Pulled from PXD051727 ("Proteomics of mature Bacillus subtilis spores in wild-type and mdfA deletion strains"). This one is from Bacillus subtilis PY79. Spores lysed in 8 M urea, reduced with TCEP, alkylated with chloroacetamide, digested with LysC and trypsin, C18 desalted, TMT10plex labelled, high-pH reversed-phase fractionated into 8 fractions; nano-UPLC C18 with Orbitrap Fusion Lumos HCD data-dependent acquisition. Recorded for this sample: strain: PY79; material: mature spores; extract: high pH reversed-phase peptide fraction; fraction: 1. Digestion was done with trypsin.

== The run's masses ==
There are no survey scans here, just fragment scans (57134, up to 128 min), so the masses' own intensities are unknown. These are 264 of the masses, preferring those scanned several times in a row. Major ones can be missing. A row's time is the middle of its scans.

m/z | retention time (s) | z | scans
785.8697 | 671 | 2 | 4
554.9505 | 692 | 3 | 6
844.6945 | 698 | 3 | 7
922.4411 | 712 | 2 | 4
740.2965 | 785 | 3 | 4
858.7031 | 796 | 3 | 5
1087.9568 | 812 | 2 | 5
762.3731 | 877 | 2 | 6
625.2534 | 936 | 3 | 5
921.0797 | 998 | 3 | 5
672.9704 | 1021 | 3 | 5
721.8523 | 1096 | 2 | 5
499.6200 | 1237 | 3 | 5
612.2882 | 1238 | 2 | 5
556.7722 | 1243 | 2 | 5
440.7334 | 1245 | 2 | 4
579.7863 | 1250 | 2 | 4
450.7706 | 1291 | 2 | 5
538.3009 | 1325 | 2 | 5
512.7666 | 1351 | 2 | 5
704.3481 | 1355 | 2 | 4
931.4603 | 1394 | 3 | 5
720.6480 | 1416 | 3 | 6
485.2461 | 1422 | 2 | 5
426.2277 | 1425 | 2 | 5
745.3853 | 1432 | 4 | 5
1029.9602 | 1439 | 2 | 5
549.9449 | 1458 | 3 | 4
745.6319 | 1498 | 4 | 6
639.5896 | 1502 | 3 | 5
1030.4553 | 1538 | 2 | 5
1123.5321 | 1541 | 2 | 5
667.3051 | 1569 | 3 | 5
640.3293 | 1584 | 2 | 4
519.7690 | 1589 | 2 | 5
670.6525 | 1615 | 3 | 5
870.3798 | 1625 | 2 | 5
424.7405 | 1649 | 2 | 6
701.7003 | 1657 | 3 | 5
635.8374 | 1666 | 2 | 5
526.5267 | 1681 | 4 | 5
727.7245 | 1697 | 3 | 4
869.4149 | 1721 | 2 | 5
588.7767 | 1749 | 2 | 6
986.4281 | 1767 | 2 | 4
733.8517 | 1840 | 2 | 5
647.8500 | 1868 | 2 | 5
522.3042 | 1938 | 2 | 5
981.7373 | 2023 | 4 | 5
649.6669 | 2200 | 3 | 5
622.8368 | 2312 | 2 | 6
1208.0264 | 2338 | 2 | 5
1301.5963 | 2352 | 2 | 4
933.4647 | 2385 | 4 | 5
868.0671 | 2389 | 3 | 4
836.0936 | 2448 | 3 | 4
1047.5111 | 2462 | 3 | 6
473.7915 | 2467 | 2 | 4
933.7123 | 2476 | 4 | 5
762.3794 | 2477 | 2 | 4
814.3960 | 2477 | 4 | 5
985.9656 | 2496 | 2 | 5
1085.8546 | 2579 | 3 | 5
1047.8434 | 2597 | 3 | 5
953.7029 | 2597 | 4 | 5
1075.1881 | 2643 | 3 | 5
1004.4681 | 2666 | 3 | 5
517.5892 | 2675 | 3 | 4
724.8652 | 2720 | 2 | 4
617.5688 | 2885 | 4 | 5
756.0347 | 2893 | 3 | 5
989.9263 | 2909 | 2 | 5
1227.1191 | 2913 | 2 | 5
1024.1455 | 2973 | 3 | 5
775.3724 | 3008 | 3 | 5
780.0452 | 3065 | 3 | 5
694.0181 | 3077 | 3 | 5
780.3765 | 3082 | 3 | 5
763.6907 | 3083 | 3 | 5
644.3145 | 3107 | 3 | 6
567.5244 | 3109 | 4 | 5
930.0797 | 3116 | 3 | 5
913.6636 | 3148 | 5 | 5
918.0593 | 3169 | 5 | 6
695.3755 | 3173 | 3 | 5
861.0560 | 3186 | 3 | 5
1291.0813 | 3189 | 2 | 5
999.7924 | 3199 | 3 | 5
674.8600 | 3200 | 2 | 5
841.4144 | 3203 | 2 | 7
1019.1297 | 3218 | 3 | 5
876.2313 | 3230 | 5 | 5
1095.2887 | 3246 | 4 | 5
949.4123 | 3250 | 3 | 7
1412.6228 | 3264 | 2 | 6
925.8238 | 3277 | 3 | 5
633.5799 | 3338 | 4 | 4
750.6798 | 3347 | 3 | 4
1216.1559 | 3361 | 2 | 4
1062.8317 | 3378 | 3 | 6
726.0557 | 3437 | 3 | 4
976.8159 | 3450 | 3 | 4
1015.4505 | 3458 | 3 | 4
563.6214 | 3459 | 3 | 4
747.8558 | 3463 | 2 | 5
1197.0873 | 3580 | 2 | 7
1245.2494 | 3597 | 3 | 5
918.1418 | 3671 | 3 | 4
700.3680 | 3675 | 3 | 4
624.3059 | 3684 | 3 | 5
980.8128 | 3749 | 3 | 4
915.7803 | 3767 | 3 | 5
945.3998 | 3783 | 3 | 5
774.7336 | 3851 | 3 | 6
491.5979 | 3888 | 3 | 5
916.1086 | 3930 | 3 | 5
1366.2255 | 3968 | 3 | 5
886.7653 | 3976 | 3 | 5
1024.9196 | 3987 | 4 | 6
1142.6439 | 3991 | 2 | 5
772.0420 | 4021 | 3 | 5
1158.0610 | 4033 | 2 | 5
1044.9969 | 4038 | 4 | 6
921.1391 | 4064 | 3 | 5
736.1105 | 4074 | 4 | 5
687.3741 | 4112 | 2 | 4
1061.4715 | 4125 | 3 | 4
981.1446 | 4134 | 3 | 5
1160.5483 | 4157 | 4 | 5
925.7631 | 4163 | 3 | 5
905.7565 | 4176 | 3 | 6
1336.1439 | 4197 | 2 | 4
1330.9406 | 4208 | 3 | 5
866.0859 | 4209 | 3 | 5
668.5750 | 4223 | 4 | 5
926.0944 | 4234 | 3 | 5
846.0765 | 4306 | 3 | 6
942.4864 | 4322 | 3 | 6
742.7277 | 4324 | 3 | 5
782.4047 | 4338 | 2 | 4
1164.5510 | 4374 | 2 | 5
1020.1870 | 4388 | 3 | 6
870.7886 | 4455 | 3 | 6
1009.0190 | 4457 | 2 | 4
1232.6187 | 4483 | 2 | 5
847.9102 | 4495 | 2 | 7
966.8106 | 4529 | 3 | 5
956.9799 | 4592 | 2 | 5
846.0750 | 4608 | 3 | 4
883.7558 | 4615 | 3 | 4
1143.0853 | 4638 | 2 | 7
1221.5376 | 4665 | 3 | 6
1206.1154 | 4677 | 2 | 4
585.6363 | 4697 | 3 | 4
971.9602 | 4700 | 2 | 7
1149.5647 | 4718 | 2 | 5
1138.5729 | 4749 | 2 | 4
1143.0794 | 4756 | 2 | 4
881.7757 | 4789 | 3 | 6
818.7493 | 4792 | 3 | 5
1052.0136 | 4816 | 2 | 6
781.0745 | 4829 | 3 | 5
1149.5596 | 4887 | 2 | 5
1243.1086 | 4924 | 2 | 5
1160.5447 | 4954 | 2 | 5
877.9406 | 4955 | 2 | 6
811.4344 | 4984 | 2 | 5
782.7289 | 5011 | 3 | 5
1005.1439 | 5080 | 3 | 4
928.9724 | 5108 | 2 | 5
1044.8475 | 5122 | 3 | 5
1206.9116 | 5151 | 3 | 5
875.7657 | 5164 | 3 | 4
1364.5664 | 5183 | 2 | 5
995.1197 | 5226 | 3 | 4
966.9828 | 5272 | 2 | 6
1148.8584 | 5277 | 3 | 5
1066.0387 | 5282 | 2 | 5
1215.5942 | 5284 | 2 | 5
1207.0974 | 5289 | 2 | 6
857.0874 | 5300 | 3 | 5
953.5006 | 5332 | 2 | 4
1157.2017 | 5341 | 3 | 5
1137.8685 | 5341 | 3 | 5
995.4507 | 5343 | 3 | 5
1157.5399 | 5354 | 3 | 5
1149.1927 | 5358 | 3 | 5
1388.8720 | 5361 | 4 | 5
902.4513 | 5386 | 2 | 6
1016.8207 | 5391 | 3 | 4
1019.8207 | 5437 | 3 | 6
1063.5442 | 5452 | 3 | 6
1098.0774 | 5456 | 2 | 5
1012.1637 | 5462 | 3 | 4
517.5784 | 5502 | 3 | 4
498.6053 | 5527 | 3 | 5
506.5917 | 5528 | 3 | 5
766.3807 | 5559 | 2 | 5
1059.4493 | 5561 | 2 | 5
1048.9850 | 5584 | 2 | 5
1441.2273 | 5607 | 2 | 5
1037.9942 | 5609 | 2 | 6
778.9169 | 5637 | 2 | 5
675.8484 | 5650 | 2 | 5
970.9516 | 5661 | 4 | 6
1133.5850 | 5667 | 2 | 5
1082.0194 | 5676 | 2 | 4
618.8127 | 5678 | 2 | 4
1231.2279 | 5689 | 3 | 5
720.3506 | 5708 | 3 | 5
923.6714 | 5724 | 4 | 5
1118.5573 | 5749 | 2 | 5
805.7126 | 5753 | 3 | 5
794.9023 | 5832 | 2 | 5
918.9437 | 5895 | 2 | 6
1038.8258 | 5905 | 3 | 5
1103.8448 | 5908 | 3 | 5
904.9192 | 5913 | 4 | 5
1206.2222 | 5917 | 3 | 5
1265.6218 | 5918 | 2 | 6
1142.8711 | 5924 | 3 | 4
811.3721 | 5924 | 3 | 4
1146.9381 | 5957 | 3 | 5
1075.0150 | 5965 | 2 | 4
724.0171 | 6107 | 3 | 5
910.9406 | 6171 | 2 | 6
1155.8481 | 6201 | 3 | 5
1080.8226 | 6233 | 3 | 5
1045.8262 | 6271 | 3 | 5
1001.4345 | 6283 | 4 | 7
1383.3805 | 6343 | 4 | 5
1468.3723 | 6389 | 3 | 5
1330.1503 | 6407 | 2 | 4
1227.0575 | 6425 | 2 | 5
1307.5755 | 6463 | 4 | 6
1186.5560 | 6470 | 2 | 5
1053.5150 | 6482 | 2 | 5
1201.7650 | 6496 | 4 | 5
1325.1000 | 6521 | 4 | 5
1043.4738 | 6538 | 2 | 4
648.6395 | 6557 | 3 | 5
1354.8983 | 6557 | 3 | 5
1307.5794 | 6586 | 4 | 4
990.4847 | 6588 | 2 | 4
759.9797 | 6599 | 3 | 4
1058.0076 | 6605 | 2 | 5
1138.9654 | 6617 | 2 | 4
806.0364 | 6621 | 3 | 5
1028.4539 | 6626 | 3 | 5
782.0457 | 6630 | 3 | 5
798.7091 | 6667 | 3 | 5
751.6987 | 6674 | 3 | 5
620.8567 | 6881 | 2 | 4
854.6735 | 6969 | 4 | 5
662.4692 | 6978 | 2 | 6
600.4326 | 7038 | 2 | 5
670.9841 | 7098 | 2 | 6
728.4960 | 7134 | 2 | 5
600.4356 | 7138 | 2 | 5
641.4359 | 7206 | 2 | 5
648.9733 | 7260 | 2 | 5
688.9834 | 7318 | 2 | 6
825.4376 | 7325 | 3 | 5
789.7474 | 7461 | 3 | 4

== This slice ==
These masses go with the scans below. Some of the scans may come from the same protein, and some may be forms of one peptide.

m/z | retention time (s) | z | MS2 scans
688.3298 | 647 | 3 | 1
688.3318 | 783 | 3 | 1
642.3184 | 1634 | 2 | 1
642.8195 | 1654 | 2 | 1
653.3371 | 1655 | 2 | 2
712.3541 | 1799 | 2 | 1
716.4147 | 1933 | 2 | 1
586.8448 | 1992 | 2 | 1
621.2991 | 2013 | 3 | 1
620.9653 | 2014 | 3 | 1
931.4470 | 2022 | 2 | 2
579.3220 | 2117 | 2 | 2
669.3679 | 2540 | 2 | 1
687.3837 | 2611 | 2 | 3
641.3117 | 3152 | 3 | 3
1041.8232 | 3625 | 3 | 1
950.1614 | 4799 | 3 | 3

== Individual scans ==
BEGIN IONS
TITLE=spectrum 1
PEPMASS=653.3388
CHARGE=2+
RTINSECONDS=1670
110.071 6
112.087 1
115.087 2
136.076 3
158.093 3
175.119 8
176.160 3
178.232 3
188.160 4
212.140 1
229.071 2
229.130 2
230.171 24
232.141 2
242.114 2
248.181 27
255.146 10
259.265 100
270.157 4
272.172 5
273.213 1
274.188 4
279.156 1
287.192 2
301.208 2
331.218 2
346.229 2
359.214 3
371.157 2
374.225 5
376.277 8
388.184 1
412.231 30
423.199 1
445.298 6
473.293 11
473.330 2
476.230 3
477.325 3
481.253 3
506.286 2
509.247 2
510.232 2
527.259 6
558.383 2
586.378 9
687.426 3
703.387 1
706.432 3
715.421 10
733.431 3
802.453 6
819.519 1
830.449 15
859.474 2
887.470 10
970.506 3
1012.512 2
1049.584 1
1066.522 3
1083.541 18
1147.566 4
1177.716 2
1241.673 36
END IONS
Interpretation: [+229.1629]-GSVLEN[+0.9840]GM[+15.9949]PR (confidence 99%)
Assigned peaks: 112.087 -> immonium R-NH3; 158.093 -> y1-NH3; 175.119 -> y1; 230.171 -> cleaved tag; 255.146 -> y2-NH3; 272.172 -> y2; 287.192 -> b1; 346.229 -> a2; 374.225 -> b2; 412.231 -> y4-CH4SO; 445.298 -> a3; 473.293 -> b3; 476.230 -> y4; 527.259 -> y5-CH4SO; 558.383 -> a4; 586.378 -> b4; 687.426 -> a5; 715.421 -> b5; 802.453 -> a6; 830.449 -> b6; 859.474 -> a7; 887.470 -> b7; 970.506 -> b8-CH4SO

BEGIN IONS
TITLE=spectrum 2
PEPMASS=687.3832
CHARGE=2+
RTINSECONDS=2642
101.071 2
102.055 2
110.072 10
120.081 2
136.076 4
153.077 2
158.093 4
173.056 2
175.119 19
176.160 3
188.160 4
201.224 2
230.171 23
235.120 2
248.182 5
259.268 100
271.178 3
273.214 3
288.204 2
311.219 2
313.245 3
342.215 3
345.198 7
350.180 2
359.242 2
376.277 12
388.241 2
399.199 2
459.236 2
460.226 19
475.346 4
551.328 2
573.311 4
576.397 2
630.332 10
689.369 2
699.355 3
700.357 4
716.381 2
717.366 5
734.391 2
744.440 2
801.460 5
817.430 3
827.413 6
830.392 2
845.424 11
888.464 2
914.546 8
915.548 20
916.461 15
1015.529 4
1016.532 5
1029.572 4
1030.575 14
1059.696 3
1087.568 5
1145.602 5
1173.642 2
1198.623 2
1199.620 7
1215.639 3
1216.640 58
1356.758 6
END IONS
Interpretation: [+229.1629]-DDLGSQAVALR (confidence 99%)
Assigned peaks: 101.071 -> immonium Q; 158.093 -> y1-NH3; 175.119 -> y1; 230.171 -> cleaved tag; 271.178 -> y2-NH3; 288.204 -> y2; 342.215 -> y3-NH3; 345.198 -> b1; 359.242 -> y3; 460.226 -> b2; 573.311 -> b3; 630.332 -> b4; 689.369 -> a5; 699.355 -> b5-H2O; 717.366 -> b5; 744.440 -> y7; 801.460 -> y8; 817.430 -> a6; 827.413 -> b6-H2O; 845.424 -> b6; 888.464 -> a7; 914.546 -> y9; 916.461 -> b7; 1015.529 -> b8; 1016.532 -> b8 13C; 1029.572 -> y10

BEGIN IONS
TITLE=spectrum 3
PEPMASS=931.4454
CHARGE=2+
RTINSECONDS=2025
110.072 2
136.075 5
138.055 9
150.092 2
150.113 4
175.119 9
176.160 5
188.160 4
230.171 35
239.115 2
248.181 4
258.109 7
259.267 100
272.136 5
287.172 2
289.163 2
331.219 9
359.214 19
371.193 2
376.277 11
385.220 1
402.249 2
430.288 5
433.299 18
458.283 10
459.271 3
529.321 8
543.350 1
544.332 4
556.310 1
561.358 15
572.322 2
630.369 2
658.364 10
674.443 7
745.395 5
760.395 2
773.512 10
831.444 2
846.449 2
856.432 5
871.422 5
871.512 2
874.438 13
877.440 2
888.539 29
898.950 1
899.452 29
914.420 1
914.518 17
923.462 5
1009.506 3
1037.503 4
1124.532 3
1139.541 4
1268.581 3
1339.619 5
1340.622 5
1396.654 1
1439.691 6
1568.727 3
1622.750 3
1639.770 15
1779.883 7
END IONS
Interpretation: [+229.1629]-EVAESEYSTSM[+15.9949]INR selected as M+1 (confidence 99%)
Assigned peaks: 136.075 -> immonium Y; 175.119 -> y1; 230.171 -> cleaved tag; 272.136 -> y2-NH3; 289.163 -> y2; 331.219 -> a1; 359.214 -> b1; 385.220 -> y3-NH3; 402.249 -> y3; 430.288 -> a2; 458.283 -> b2; 529.321 -> b3; 630.369 -> a4; 658.364 -> b4; 745.395 -> b5; 760.395 -> y7-CH4SO; 846.449 -> a6; 856.432 -> b6-H2O; 874.438 -> b6; 898.950 -> precursor-CH4SO(2+); 899.452 -> precursor-CH4SO(2+) 13C; 923.462 -> y8-CH4SO; 1009.506 -> a7; 1037.503 -> b7; 1124.532 -> b8; 1139.541 -> y10-CH4SO; 1268.581 -> y11-CH4SO; 1339.619 -> y12-CH4SO; 1340.622 -> y12-CH4SO 13C

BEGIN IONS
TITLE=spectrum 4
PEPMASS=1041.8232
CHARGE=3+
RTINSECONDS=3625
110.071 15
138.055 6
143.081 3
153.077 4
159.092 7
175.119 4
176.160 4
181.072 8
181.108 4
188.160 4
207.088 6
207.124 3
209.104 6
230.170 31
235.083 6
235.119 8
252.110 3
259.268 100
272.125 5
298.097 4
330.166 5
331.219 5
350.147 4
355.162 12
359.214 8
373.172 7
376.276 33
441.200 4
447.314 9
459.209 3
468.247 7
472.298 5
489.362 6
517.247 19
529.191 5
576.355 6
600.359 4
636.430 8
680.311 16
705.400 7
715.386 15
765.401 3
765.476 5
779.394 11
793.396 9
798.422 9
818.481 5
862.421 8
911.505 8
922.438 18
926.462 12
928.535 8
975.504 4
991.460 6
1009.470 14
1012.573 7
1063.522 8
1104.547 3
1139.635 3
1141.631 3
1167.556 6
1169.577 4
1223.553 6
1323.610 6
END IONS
Interpretation: [+229.1629]-DGDYIESWQPHDM[+15.9949]TEQQIEEAK[+229.1629] (confidence 99%)
Assigned peaks: 110.071 -> immonium H; 159.092 -> immonium W; 230.170 -> cleaved tag; 330.166 -> internal IES; 350.147 -> internal PHD; 376.276 -> y1; 447.314 -> y2; 517.247 -> b3; 576.355 -> y3; 680.311 -> b4; 705.400 -> y4; 765.401 -> a5; 793.396 -> b5; 818.481 -> y5; 922.438 -> b6; 928.535 -> y6-H2O; 991.460 -> b7-H2O; 1009.470 -> b7; 1323.610 -> b9
Likely co-fragmented peptide: [+229.1629]-EIQDM[+15.9949]IEEDGQAEAVC[+57.0215]HFC[+57.0215]NEK[+229.1629]/3 at m/z 1042.81, with 472.298 -> b2; 600.359 -> b3; 715.386 -> b4; 779.394 -> y4; 862.421 -> b5; 926.462 -> y5; 975.504 -> b6; 1063.522 -> y6; 1104.547 -> b7; 1223.553 -> y7

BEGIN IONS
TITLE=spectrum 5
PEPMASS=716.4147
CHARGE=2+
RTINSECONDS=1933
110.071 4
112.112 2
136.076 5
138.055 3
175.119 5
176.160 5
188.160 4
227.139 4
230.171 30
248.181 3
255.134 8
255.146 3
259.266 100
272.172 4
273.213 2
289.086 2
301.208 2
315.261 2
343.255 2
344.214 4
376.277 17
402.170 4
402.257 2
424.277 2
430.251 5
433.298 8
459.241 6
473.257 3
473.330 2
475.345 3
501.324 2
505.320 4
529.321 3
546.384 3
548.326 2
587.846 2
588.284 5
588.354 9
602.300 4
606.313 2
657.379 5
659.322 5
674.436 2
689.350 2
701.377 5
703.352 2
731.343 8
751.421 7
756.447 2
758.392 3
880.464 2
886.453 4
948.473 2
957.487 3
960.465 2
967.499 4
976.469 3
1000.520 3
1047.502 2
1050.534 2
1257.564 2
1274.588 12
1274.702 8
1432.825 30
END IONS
Interpretation: [+229.1629]-NDEAVQAVK[+229.1629] (confidence 90%)
Assigned peaks: 230.171 -> cleaved tag; 344.214 -> b1; 376.277 -> y1; 459.241 -> b2; 475.345 -> y2; 546.384 -> y3; 588.284 -> b3; 659.322 -> b4; 674.436 -> y4; 758.392 -> b5; 886.453 -> b6; 957.487 -> b7

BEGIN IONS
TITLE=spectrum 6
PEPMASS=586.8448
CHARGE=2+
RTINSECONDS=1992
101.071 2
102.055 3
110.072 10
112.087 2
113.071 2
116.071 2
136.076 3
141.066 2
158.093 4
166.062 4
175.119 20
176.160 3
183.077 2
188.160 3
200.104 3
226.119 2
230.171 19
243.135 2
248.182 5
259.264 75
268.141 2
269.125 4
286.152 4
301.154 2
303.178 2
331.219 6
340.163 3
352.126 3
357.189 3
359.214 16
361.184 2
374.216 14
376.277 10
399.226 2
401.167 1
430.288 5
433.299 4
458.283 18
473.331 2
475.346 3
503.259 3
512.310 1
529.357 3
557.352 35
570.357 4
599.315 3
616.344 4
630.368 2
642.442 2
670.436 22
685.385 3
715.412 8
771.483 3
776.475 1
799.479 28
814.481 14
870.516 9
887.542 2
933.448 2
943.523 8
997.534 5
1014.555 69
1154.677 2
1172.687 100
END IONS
Interpretation: [+229.1629]-EVVIEAQR (confidence 99%)
Assigned peaks: 101.071 -> immonium Q; 102.055 -> immonium E; 112.087 -> immonium R-NH3; 158.093 -> y1-NH3; 175.119 -> y1; 230.171 -> cleaved tag; 286.152 -> y2-NH3; 303.178 -> y2; 331.219 -> a1; 357.189 -> y3-NH3; 359.214 -> b1; 374.216 -> y3; 430.288 -> a2; 458.283 -> b2; 503.259 -> y4; 529.357 -> a3; 557.352 -> b3; 599.315 -> y5-NH3; 616.344 -> y5; 642.442 -> a4; 670.436 -> b4; 715.412 -> y6; 771.483 -> a5; 799.479 -> b5; 814.481 -> y7; 870.516 -> b6; 1172.687 -> precursor

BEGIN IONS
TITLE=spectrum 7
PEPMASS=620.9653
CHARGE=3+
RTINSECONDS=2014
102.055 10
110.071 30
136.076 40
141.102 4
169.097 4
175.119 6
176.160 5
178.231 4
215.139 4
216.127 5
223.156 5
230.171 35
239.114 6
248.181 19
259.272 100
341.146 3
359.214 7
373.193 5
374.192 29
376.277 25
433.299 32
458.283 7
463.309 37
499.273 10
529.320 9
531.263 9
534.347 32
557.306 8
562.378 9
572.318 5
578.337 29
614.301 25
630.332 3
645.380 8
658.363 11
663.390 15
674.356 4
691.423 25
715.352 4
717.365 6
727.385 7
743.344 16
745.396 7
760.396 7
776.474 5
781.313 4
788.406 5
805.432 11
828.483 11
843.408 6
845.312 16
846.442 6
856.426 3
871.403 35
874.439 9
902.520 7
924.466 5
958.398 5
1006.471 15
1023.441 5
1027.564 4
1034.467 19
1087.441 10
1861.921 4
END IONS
Interpretation: [+229.1629]-EVAESEYSTSM[+15.9949]INR (confidence 90%)
Assigned peaks: 102.055 -> immonium E; 136.076 -> immonium Y; 175.119 -> y1; 230.171 -> cleaved tag; 359.214 -> b1; 458.283 -> b2; 529.320 -> b3; 572.318 -> y5-CH4SO; 658.363 -> b4; 727.385 -> b5-H2O; 745.396 -> b5; 760.396 -> y7-CH4SO; 846.442 -> a6; 856.426 -> b6-H2O; 874.439 -> b6

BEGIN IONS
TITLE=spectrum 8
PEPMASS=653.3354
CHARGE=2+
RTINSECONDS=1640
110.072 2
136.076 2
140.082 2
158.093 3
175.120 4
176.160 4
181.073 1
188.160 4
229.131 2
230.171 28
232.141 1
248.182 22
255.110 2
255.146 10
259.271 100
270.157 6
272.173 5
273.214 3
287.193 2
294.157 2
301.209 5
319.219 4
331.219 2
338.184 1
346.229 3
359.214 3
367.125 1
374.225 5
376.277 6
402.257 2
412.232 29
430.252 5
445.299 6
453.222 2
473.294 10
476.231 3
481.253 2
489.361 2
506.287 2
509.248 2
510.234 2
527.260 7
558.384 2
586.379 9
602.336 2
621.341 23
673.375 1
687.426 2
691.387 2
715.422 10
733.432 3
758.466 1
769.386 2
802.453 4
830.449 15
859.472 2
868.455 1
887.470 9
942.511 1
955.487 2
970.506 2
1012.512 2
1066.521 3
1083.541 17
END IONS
Same precursor as scan 1. Shared peaks include that scan's b3, b4, b5, b6, b7, y1, y2 and y4.
Interpretation: [+229.1629]-GSVLEN[+0.9840]GM[+15.9949]PR (confidence 99%)
Assigned peaks: 158.093 -> y1-NH3; 175.120 -> y1; 230.171 -> cleaved tag; 255.146 -> y2-NH3; 272.173 -> y2; 287.193 -> b1; 346.229 -> a2; 374.225 -> b2; 412.232 -> y4-CH4SO; 445.299 -> a3; 473.294 -> b3; 476.231 -> y4; 527.260 -> y5-CH4SO; 558.384 -> a4; 586.379 -> b4; 621.341 -> precursor-CH4SO(2+); 687.426 -> a5; 715.422 -> b5; 769.386 -> y7-CH4SO; 802.453 -> a6; 830.449 -> b6; 859.472 -> a7; 868.455 -> y8-CH4SO; 887.470 -> b7; 955.487 -> y9-CH4SO; 970.506 -> b8-CH4SO

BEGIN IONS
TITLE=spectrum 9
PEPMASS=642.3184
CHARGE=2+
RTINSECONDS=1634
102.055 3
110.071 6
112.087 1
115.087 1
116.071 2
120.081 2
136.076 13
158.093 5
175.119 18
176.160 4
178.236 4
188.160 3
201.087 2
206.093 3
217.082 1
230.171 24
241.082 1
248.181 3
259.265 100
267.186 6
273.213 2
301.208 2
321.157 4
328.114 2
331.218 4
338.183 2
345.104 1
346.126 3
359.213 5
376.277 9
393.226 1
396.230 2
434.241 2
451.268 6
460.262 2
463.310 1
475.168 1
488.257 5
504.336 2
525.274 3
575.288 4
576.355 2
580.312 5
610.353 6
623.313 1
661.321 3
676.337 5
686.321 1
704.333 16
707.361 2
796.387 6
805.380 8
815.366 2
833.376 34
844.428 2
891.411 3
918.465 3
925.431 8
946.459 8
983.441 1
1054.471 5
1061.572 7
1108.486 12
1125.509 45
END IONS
Interpretation: [+229.1629]-EESEELYR (confidence 99%)
Assigned peaks: 102.055 -> immonium E; 112.087 -> immonium R-NH3; 136.076 -> immonium Y; 158.093 -> y1-NH3; 175.119 -> y1; 230.171 -> cleaved tag; 321.157 -> y2-NH3; 328.114 -> internal ESE-H2O; 331.218 -> a1; 338.183 -> y2; 346.126 -> internal ESE; 359.213 -> b1; 434.241 -> y3-NH3; 451.268 -> y3; 460.262 -> a2; 475.168 -> internal ESEE; 488.257 -> b2; 575.288 -> b3; 580.312 -> y4; 676.337 -> a4; 686.321 -> b4-H2O; 704.333 -> b4; 796.387 -> y6; 805.380 -> a5; 815.366 -> b5-H2O; 833.376 -> b5; 918.465 -> a6; 925.431 -> y7; 946.459 -> b6

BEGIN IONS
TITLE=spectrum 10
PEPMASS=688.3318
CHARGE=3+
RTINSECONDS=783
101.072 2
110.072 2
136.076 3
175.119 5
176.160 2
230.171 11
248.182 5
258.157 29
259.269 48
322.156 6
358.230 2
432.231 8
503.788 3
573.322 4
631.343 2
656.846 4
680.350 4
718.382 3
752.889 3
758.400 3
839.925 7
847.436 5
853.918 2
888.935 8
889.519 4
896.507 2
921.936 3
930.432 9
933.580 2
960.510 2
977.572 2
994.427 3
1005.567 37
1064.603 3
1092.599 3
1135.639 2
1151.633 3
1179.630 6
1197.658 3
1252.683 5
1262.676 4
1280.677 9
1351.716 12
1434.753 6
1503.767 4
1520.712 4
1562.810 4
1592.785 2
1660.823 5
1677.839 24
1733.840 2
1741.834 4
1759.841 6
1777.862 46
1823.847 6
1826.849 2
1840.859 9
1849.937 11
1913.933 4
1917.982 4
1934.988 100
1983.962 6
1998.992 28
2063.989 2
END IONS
Interpretation: [+229.1629]-SDK[+229.1629]TDSSTAM[+15.9949]QDM[+15.9949]R (confidence 99%)
Assigned peaks: 101.072 -> immonium Q; 175.119 -> y1; 230.171 -> cleaved tag; 258.157 -> y2-CH4SO; 322.156 -> y2; 432.231 -> b2; 977.572 -> a5; 994.427 -> y9-CH4SO; 1005.567 -> b5; 1064.603 -> a6; 1092.599 -> b6; 1151.633 -> a7; 1179.630 -> b7; 1252.683 -> a8; 1262.676 -> b8-H2O; 1280.677 -> b8; 1351.716 -> b9; 1434.753 -> b10-CH4SO; 1562.810 -> b11-CH4SO; 1677.839 -> b12-CH4SO; 1741.834 -> b12

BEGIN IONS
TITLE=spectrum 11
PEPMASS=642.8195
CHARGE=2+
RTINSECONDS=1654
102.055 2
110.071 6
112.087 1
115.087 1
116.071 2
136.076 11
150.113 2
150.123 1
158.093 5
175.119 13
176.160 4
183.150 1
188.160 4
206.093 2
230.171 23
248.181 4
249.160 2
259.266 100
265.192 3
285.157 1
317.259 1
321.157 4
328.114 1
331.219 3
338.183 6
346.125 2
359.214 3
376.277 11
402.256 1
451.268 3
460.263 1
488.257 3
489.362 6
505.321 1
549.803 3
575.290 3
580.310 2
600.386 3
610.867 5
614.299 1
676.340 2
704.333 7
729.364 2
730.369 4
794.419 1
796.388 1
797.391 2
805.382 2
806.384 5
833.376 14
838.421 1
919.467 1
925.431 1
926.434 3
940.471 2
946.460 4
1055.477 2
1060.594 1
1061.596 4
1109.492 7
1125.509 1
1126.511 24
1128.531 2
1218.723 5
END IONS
Interpretation: [+229.1629]-EESEELYR selected as M+1 (confidence 99%)
Assigned peaks: 102.055 -> immonium E; 112.087 -> immonium R-NH3; 136.076 -> immonium Y; 158.093 -> y1-NH3; 175.119 -> y1; 230.171 -> cleaved tag; 321.157 -> y2-NH3; 328.114 -> internal ESE-H2O; 331.219 -> a1; 338.183 -> y2; 346.125 -> internal ESE; 359.214 -> b1; 451.268 -> y3; 460.263 -> a2; 488.257 -> b2; 575.290 -> b3; 580.310 -> y4; 676.340 -> a4; 704.333 -> b4; 796.388 -> y6; 797.391 -> y6 13C; 805.382 -> a5; 806.384 -> a5 13C; 833.376 -> b5; 925.431 -> y7; 926.434 -> y7 13C; 946.460 -> b6

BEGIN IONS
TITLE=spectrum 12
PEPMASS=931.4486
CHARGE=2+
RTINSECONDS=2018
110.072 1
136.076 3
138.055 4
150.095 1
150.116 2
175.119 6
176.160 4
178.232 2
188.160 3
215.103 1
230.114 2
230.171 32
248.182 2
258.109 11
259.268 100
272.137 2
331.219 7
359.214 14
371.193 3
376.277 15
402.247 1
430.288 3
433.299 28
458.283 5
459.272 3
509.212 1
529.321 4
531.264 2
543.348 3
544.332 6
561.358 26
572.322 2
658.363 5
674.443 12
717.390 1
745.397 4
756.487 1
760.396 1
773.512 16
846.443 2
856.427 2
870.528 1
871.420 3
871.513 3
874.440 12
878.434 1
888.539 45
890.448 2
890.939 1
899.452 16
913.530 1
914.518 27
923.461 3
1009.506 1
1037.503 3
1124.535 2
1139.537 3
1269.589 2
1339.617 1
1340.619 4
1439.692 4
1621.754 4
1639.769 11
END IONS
Interpretation: [+229.1629]-EVAESEYSTSM[+15.9949]INR selected as M+1 (confidence 90%)
Assigned peaks: 136.076 -> immonium Y; 175.119 -> y1; 230.171 -> cleaved tag; 272.137 -> y2-NH3; 331.219 -> a1; 359.214 -> b1; 402.247 -> y3; 430.288 -> a2; 458.283 -> b2; 529.321 -> b3; 658.363 -> b4; 745.397 -> b5; 760.396 -> y7-CH4SO; 846.443 -> a6; 856.427 -> b6-H2O; 874.440 -> b6; 923.461 -> y8-CH4SO; 1009.506 -> a7; 1037.503 -> b7; 1124.535 -> b8; 1139.537 -> y10-CH4SO; 1339.617 -> y12-CH4SO; 1340.619 -> y12-CH4SO 13C

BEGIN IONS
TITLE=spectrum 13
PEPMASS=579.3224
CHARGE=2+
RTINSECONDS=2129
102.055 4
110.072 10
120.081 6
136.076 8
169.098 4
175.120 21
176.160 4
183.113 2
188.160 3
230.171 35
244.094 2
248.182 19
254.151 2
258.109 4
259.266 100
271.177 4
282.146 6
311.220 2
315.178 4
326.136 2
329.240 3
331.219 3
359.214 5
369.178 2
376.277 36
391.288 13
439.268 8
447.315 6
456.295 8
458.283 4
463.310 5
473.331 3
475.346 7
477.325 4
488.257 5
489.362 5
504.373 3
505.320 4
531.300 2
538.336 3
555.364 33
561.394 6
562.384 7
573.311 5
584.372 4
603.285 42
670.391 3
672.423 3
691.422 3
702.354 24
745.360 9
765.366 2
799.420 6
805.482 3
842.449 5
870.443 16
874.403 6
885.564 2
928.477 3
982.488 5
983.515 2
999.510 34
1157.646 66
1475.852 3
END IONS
Interpretation: [+229.1629]-EEDVPAIR (confidence 99%)
Assigned peaks: 102.055 -> immonium E; 175.120 -> y1; 230.171 -> cleaved tag; 271.177 -> y2-NH3; 331.219 -> a1; 359.214 -> b1; 439.268 -> y4-NH3; 456.295 -> y4; 488.257 -> b2; 538.336 -> y5-NH3; 555.364 -> y5; 603.285 -> b3; 670.391 -> y6; 702.354 -> b4; 842.449 -> a6; 870.443 -> b6; 1157.646 -> precursor

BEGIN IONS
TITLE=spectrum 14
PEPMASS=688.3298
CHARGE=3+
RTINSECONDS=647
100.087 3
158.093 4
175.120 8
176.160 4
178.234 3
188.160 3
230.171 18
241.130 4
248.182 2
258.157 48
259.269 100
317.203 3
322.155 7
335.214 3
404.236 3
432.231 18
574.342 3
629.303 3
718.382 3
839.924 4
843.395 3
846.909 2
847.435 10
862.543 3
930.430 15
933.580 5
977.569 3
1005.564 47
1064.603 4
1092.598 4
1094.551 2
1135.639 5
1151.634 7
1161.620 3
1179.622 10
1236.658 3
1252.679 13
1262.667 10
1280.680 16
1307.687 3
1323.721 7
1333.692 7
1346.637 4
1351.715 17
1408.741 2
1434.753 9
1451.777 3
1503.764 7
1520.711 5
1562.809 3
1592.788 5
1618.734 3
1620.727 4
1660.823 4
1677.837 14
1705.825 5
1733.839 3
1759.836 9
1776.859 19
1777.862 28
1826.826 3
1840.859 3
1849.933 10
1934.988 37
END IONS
The same precursor as scan 10, but 2 min earlier. The peaks in common include scan 10's b2, b5, b6, b7, b8, b9, y1 and y2.
Interpretation: [+229.1629]-SDK[+229.1629]TDSSTAM[+15.9949]QDM[+15.9949]R (confidence 99%)
Assigned peaks: 158.093 -> y1-NH3; 175.120 -> y1; 230.171 -> cleaved tag; 258.157 -> y2-CH4SO; 317.203 -> b1; 322.155 -> y2; 404.236 -> a2; 432.231 -> b2; 574.342 -> internal DK[+229.1629]T; 977.569 -> a5; 1005.564 -> b5; 1064.603 -> a6; 1092.598 -> b6; 1151.634 -> a7; 1161.620 -> b7-H2O; 1179.622 -> b7; 1252.679 -> a8; 1262.667 -> b8-H2O; 1280.680 -> b8; 1323.721 -> a9; 1351.715 -> b9; 1434.753 -> b10-CH4SO; 1562.809 -> b11-CH4SO; 1677.837 -> b12-CH4SO

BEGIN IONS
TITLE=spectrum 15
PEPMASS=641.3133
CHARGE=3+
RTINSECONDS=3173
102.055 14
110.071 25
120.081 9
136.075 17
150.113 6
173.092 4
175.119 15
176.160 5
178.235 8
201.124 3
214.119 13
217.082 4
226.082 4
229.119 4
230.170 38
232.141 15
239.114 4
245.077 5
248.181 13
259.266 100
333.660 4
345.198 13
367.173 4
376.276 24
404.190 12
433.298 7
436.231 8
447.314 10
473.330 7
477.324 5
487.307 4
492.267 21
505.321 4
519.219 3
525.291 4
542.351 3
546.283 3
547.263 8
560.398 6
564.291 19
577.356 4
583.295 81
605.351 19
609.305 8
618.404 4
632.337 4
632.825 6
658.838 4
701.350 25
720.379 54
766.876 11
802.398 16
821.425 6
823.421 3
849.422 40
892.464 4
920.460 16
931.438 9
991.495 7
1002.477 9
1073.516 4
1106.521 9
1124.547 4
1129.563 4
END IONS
Interpretation: [+229.1629]-DFIDEAAETHQFNR (confidence 99%)
Assigned peaks: 102.055 -> immonium E; 110.071 -> immonium H; 120.081 -> immonium F; 175.119 -> y1; 230.170 -> cleaved tag; 345.198 -> b1; 367.173 -> internal THQ; 436.231 -> y3; 492.267 -> b2; 546.283 -> y4-H2O; 547.263 -> y4-NH3; 564.291 -> y4; 577.356 -> a3; 605.351 -> b3; 701.350 -> y5; 720.379 -> b4; 802.398 -> y6; 821.425 -> a5; 849.422 -> b5; 892.464 -> a6; 920.460 -> b6; 931.438 -> y7; 991.495 -> b7; 1002.477 -> y8; 1073.516 -> y9

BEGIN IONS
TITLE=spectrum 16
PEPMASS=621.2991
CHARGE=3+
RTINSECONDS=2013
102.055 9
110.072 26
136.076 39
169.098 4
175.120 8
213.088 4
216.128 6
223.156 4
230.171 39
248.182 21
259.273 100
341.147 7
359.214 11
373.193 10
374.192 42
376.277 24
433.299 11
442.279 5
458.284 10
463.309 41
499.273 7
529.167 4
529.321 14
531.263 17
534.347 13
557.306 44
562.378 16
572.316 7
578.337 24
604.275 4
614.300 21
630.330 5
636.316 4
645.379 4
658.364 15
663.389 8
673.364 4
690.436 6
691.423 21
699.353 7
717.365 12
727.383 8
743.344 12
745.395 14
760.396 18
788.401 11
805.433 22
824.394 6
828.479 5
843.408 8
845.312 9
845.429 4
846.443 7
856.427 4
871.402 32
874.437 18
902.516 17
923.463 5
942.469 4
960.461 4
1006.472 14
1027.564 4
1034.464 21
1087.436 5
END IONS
Interpretation: [+229.1629]-EVAESEYSTSM[+15.9949]INR selected as M+1 (confidence 95%)
Assigned peaks: 102.055 -> immonium E; 136.076 -> immonium Y; 175.120 -> y1; 230.171 -> cleaved tag; 359.214 -> b1; 458.284 -> b2; 529.321 -> b3; 572.316 -> y5-CH4SO; 636.316 -> y5; 658.364 -> b4; 673.364 -> y6-CH4SO; 727.383 -> b5-H2O; 745.395 -> b5; 760.396 -> y7-CH4SO; 824.394 -> y7; 846.443 -> a6; 856.427 -> b6-H2O; 874.437 -> b6; 923.463 -> y8-CH4SO

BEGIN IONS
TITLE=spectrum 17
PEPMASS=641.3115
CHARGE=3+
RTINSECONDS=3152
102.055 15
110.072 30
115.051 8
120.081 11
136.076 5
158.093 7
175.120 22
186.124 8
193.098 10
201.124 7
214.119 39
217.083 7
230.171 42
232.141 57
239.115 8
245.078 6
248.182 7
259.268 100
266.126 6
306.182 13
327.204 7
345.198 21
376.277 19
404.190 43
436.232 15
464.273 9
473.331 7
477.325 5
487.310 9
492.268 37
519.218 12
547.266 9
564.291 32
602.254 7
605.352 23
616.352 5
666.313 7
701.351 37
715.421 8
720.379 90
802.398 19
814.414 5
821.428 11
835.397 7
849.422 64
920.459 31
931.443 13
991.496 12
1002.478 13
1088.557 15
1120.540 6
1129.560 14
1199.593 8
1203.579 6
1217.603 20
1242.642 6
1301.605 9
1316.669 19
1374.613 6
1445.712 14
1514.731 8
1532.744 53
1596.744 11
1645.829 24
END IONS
The same precursor as scan 15 and at about the same time. Shared peaks include that scan's b7, y1, y3, y4, y5, y6, y7 and y8.
Interpretation: [+229.1629]-DFIDEAAETHQFNR (confidence 99%)
Assigned peaks: 102.055 -> immonium E; 110.072 -> immonium H; 120.081 -> immonium F; 158.093 -> y1-NH3; 175.120 -> y1; 217.083 -> internal DE-CO; 230.171 -> cleaved tag; 239.115 -> internal TH; 245.078 -> internal DE; 266.126 -> internal HQ; 345.198 -> b1; 436.232 -> y3; 464.273 -> a2; 492.268 -> b2; 547.266 -> y4-NH3; 564.291 -> y4; 605.352 -> b3; 701.351 -> y5; 720.379 -> b4; 802.398 -> y6; 821.428 -> a5; 849.422 -> b5; 920.459 -> b6; 931.443 -> y7; 991.496 -> b7; 1002.478 -> y8; 1120.540 -> b8; 1203.579 -> b9-H2O

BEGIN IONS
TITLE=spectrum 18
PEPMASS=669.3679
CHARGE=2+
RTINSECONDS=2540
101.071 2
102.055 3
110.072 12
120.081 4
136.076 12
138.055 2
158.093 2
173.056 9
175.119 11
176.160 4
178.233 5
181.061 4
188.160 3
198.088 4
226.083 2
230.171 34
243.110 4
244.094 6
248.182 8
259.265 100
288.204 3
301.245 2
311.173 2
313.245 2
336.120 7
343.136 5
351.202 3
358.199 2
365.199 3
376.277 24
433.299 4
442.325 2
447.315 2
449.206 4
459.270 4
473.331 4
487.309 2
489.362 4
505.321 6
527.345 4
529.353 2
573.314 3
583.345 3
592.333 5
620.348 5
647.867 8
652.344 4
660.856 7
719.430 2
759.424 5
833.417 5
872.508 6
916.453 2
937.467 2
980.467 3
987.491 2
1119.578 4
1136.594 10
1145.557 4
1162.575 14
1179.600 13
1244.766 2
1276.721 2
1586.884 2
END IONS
Interpretation: [+229.1629]-VLEDGGYVTR (confidence 90%)
Assigned peaks: 102.055 -> immonium E; 136.076 -> immonium Y; 158.093 -> y1-NH3; 175.119 -> y1; 230.171 -> cleaved tag; 301.245 -> a1; 442.325 -> b2; 652.344 -> y6; 660.856 -> precursor-NH3(2+)

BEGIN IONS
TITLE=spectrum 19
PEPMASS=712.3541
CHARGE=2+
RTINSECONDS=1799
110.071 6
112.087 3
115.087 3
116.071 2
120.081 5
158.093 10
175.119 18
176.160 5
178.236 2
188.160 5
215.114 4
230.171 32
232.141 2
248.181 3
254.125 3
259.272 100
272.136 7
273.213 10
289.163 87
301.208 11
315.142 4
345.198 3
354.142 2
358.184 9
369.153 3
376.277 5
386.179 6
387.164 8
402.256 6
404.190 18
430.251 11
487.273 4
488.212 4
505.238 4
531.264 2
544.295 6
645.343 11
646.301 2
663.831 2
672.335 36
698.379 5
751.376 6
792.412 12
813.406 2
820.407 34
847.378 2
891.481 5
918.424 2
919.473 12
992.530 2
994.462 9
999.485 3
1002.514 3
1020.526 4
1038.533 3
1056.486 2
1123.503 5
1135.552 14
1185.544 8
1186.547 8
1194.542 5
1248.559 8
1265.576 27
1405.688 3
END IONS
Interpretation: [+229.1629]-AEGGEFVTN[+0.9840]GGR (confidence 99%)
Assigned peaks: 112.087 -> immonium R-NH3; 120.081 -> immonium F; 158.093 -> y1-NH3; 175.119 -> y1; 215.114 -> y2-NH3; 230.171 -> cleaved tag; 232.141 -> y2; 272.136 -> y3-NH3; 273.213 -> a1; 289.163 -> y3; 301.208 -> b1; 386.179 -> y4-H2O; 387.164 -> y4-NH3; 402.256 -> a2; 404.190 -> y4; 430.251 -> b2; 487.273 -> b3; 488.212 -> y5-NH3; 505.238 -> y5; 544.295 -> b4; 751.376 -> y7; 792.412 -> a6; 820.407 -> b6; 891.481 -> a7; 919.473 -> b7; 992.530 -> a8; 994.462 -> y10; 1002.514 -> b8-H2O; 1020.526 -> b8; 1123.503 -> y11; 1135.552 -> b9

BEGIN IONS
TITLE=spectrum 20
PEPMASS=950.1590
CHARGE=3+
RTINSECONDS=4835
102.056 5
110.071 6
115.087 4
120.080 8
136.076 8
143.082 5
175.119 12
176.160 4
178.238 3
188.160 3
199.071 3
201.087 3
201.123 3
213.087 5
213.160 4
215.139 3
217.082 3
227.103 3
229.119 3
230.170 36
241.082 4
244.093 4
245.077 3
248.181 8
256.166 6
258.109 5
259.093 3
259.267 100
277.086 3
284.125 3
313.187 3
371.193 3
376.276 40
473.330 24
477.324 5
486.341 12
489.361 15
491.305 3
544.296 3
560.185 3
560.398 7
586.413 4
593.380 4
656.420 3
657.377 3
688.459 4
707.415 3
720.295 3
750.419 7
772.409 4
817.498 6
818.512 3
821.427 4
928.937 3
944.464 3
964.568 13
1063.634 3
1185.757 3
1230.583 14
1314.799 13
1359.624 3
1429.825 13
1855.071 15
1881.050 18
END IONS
Interpretation: [+229.1629]-NAELN[+0.9840]GN[+0.9840]TNAEFAVGEAETVIPK[+229.1629] (confidence 80%) / [+229.1629]-NAELN[+0.9840]GNTN[+0.9840]AEFAVGEAETVIPK[+229.1629] (confidence 10%)
The site of the modification is ambiguous.
Assigned peaks for the leading candidate: 102.056 -> immonium E; 120.080 -> immonium F; 230.170 -> cleaved tag; 258.109 -> internal GEA; 376.276 -> y1; 473.330 -> y2; 544.296 -> b3; 586.413 -> y3; 657.377 -> b4; 772.409 -> b5; 1230.583 -> b10; 1359.624 -> b11

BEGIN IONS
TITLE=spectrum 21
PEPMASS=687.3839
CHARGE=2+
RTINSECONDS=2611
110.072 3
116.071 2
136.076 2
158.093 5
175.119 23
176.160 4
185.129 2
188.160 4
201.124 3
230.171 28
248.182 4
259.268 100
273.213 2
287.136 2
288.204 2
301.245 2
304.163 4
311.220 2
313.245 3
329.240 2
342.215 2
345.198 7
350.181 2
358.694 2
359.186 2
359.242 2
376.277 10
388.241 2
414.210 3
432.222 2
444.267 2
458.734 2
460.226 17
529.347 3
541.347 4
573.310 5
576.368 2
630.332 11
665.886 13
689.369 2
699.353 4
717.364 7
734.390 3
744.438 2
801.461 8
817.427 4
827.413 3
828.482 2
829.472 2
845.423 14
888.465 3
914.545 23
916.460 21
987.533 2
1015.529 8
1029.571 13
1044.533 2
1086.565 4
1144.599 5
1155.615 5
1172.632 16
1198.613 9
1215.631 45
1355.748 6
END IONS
Same precursor as scan 2. Shared peaks include scan 2's b8, y1, y2, y3, y7, y8, y9 and y10.
Interpretation: [+229.1629]-DDLGSQAVALR (confidence 99%)
Assigned peaks: 158.093 -> y1-NH3; 175.119 -> y1; 230.171 -> cleaved tag; 287.136 -> internal SQA; 288.204 -> y2; 342.215 -> y3-NH3; 345.198 -> b1; 359.242 -> y3; 460.226 -> b2; 529.347 -> y5; 573.310 -> b3; 630.332 -> b4; 689.369 -> a5; 699.353 -> b5-H2O; 717.364 -> b5; 744.438 -> y7; 801.461 -> y8; 817.427 -> a6; 827.413 -> b6-H2O; 845.423 -> b6; 888.465 -> a7; 914.545 -> y9; 916.460 -> b7; 987.533 -> a8; 1015.529 -> b8; 1029.571 -> y10; 1086.565 -> b9

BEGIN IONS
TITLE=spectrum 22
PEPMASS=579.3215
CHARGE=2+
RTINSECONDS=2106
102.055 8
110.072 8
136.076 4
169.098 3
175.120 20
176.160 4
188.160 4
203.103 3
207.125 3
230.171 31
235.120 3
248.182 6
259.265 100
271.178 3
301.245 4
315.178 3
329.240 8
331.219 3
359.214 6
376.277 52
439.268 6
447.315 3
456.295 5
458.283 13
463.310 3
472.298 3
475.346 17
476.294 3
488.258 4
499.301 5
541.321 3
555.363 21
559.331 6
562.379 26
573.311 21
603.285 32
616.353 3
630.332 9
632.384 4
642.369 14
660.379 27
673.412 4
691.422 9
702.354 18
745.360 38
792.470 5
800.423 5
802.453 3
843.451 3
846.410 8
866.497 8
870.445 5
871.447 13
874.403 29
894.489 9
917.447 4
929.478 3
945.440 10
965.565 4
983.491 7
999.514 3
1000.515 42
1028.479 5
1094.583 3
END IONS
The same precursor as scan 13 and at about the same time. Shared peaks include that scan's b1, b2, b3, b4, b6, y1, y4 and y5.
Interpretation: [+229.1629]-EEDVPAIR (confidence 99%)
Assigned peaks: 102.055 -> immonium E; 175.120 -> y1; 230.171 -> cleaved tag; 271.178 -> y2-NH3; 331.219 -> a1; 359.214 -> b1; 439.268 -> y4-NH3; 456.295 -> y4; 488.258 -> b2; 555.363 -> y5; 603.285 -> b3; 702.354 -> b4; 870.445 -> b6

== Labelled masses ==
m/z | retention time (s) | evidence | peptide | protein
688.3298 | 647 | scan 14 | [+229.1629]-SDK[+229.1629]TDSSTAM[+15.9949]QDM[+15.9949]R | ytxH
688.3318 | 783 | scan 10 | [+229.1629]-SDK[+229.1629]TDSSTAM[+15.9949]QDM[+15.9949]R | ytxH
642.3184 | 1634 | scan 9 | [+229.1629]-EESEELYR | mhqD
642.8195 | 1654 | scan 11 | [+229.1629]-EESEELYR selected as M+1 | mhqD
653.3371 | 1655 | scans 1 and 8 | [+229.1629]-GSVLEN[+0.9840]GM[+15.9949]PR | mhqD
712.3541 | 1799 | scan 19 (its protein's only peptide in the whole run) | [+229.1629]-AEGGEFVTN[+0.9840]GGR | purD (rests on one peptide)
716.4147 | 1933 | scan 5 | [+229.1629]-NDEAVQAVK[+229.1629] | rlmCD
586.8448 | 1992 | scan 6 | [+229.1629]-EVVIEAQR | purT
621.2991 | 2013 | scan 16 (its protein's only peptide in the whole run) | [+229.1629]-EVAESEYSTSM[+15.9949]INR selected as M+1 | glsA2 (rests on one peptide)
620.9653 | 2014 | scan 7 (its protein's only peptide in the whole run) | [+229.1629]-EVAESEYSTSM[+15.9949]INR | glsA2 (rests on one peptide)
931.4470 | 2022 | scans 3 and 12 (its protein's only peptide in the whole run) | [+229.1629]-EVAESEYSTSM[+15.9949]INR selected as M+1 | glsA2 (rests on one peptide)
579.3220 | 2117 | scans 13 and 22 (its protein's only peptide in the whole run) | [+229.1629]-EEDVPAIR | yitU (rests on one peptide)
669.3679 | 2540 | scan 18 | [+229.1629]-VLEDGGYVTR | rlmCD
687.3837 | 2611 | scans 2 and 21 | [+229.1629]-DDLGSQAVALR | ytxH
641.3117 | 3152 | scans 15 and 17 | [+229.1629]-DFIDEAAETHQFNR | mhqD
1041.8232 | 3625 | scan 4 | [+229.1629]-DGDYIESWQPHDM[+15.9949]TEQQIEEAK[+229.1629] | purT
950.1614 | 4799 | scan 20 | [+229.1629]-NAELN[+0.9840]GN[+0.9840]TNAEFAVGEAETVIPK[+229.1629] (site uncertain) | rlmCD

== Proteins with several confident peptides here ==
- Scans 1, 8, 9, 11, 15 and 17: 3 peptides of Putative hydrolase MhqD (mhqD, O34842). These scans cover residues 45-54, 78-91 and 156-163 of its 200 residues.
- Scans 2, 10, 14 and 21: 2 peptides of Uncharacterized protein YtxH (ytxH, P40780). These scans cover residues 39-49 and 101-114 of its 151 residues.
- Scans 4 and 6: 2 peptides of Formate-dependent phosphoribosylglycinamide formyltransferase (purT, P39771). These scans cover residues 18-25 and 219-240 of its 384 residues.
- Scans 5, 18 and 20: 3 peptides of 23S rRNA (uracil-C(5))-methyltransferase RlmCD (rlmCD, O31503). These scans cover residues 173-181, 352-374 and 426-435 of its 459 residues.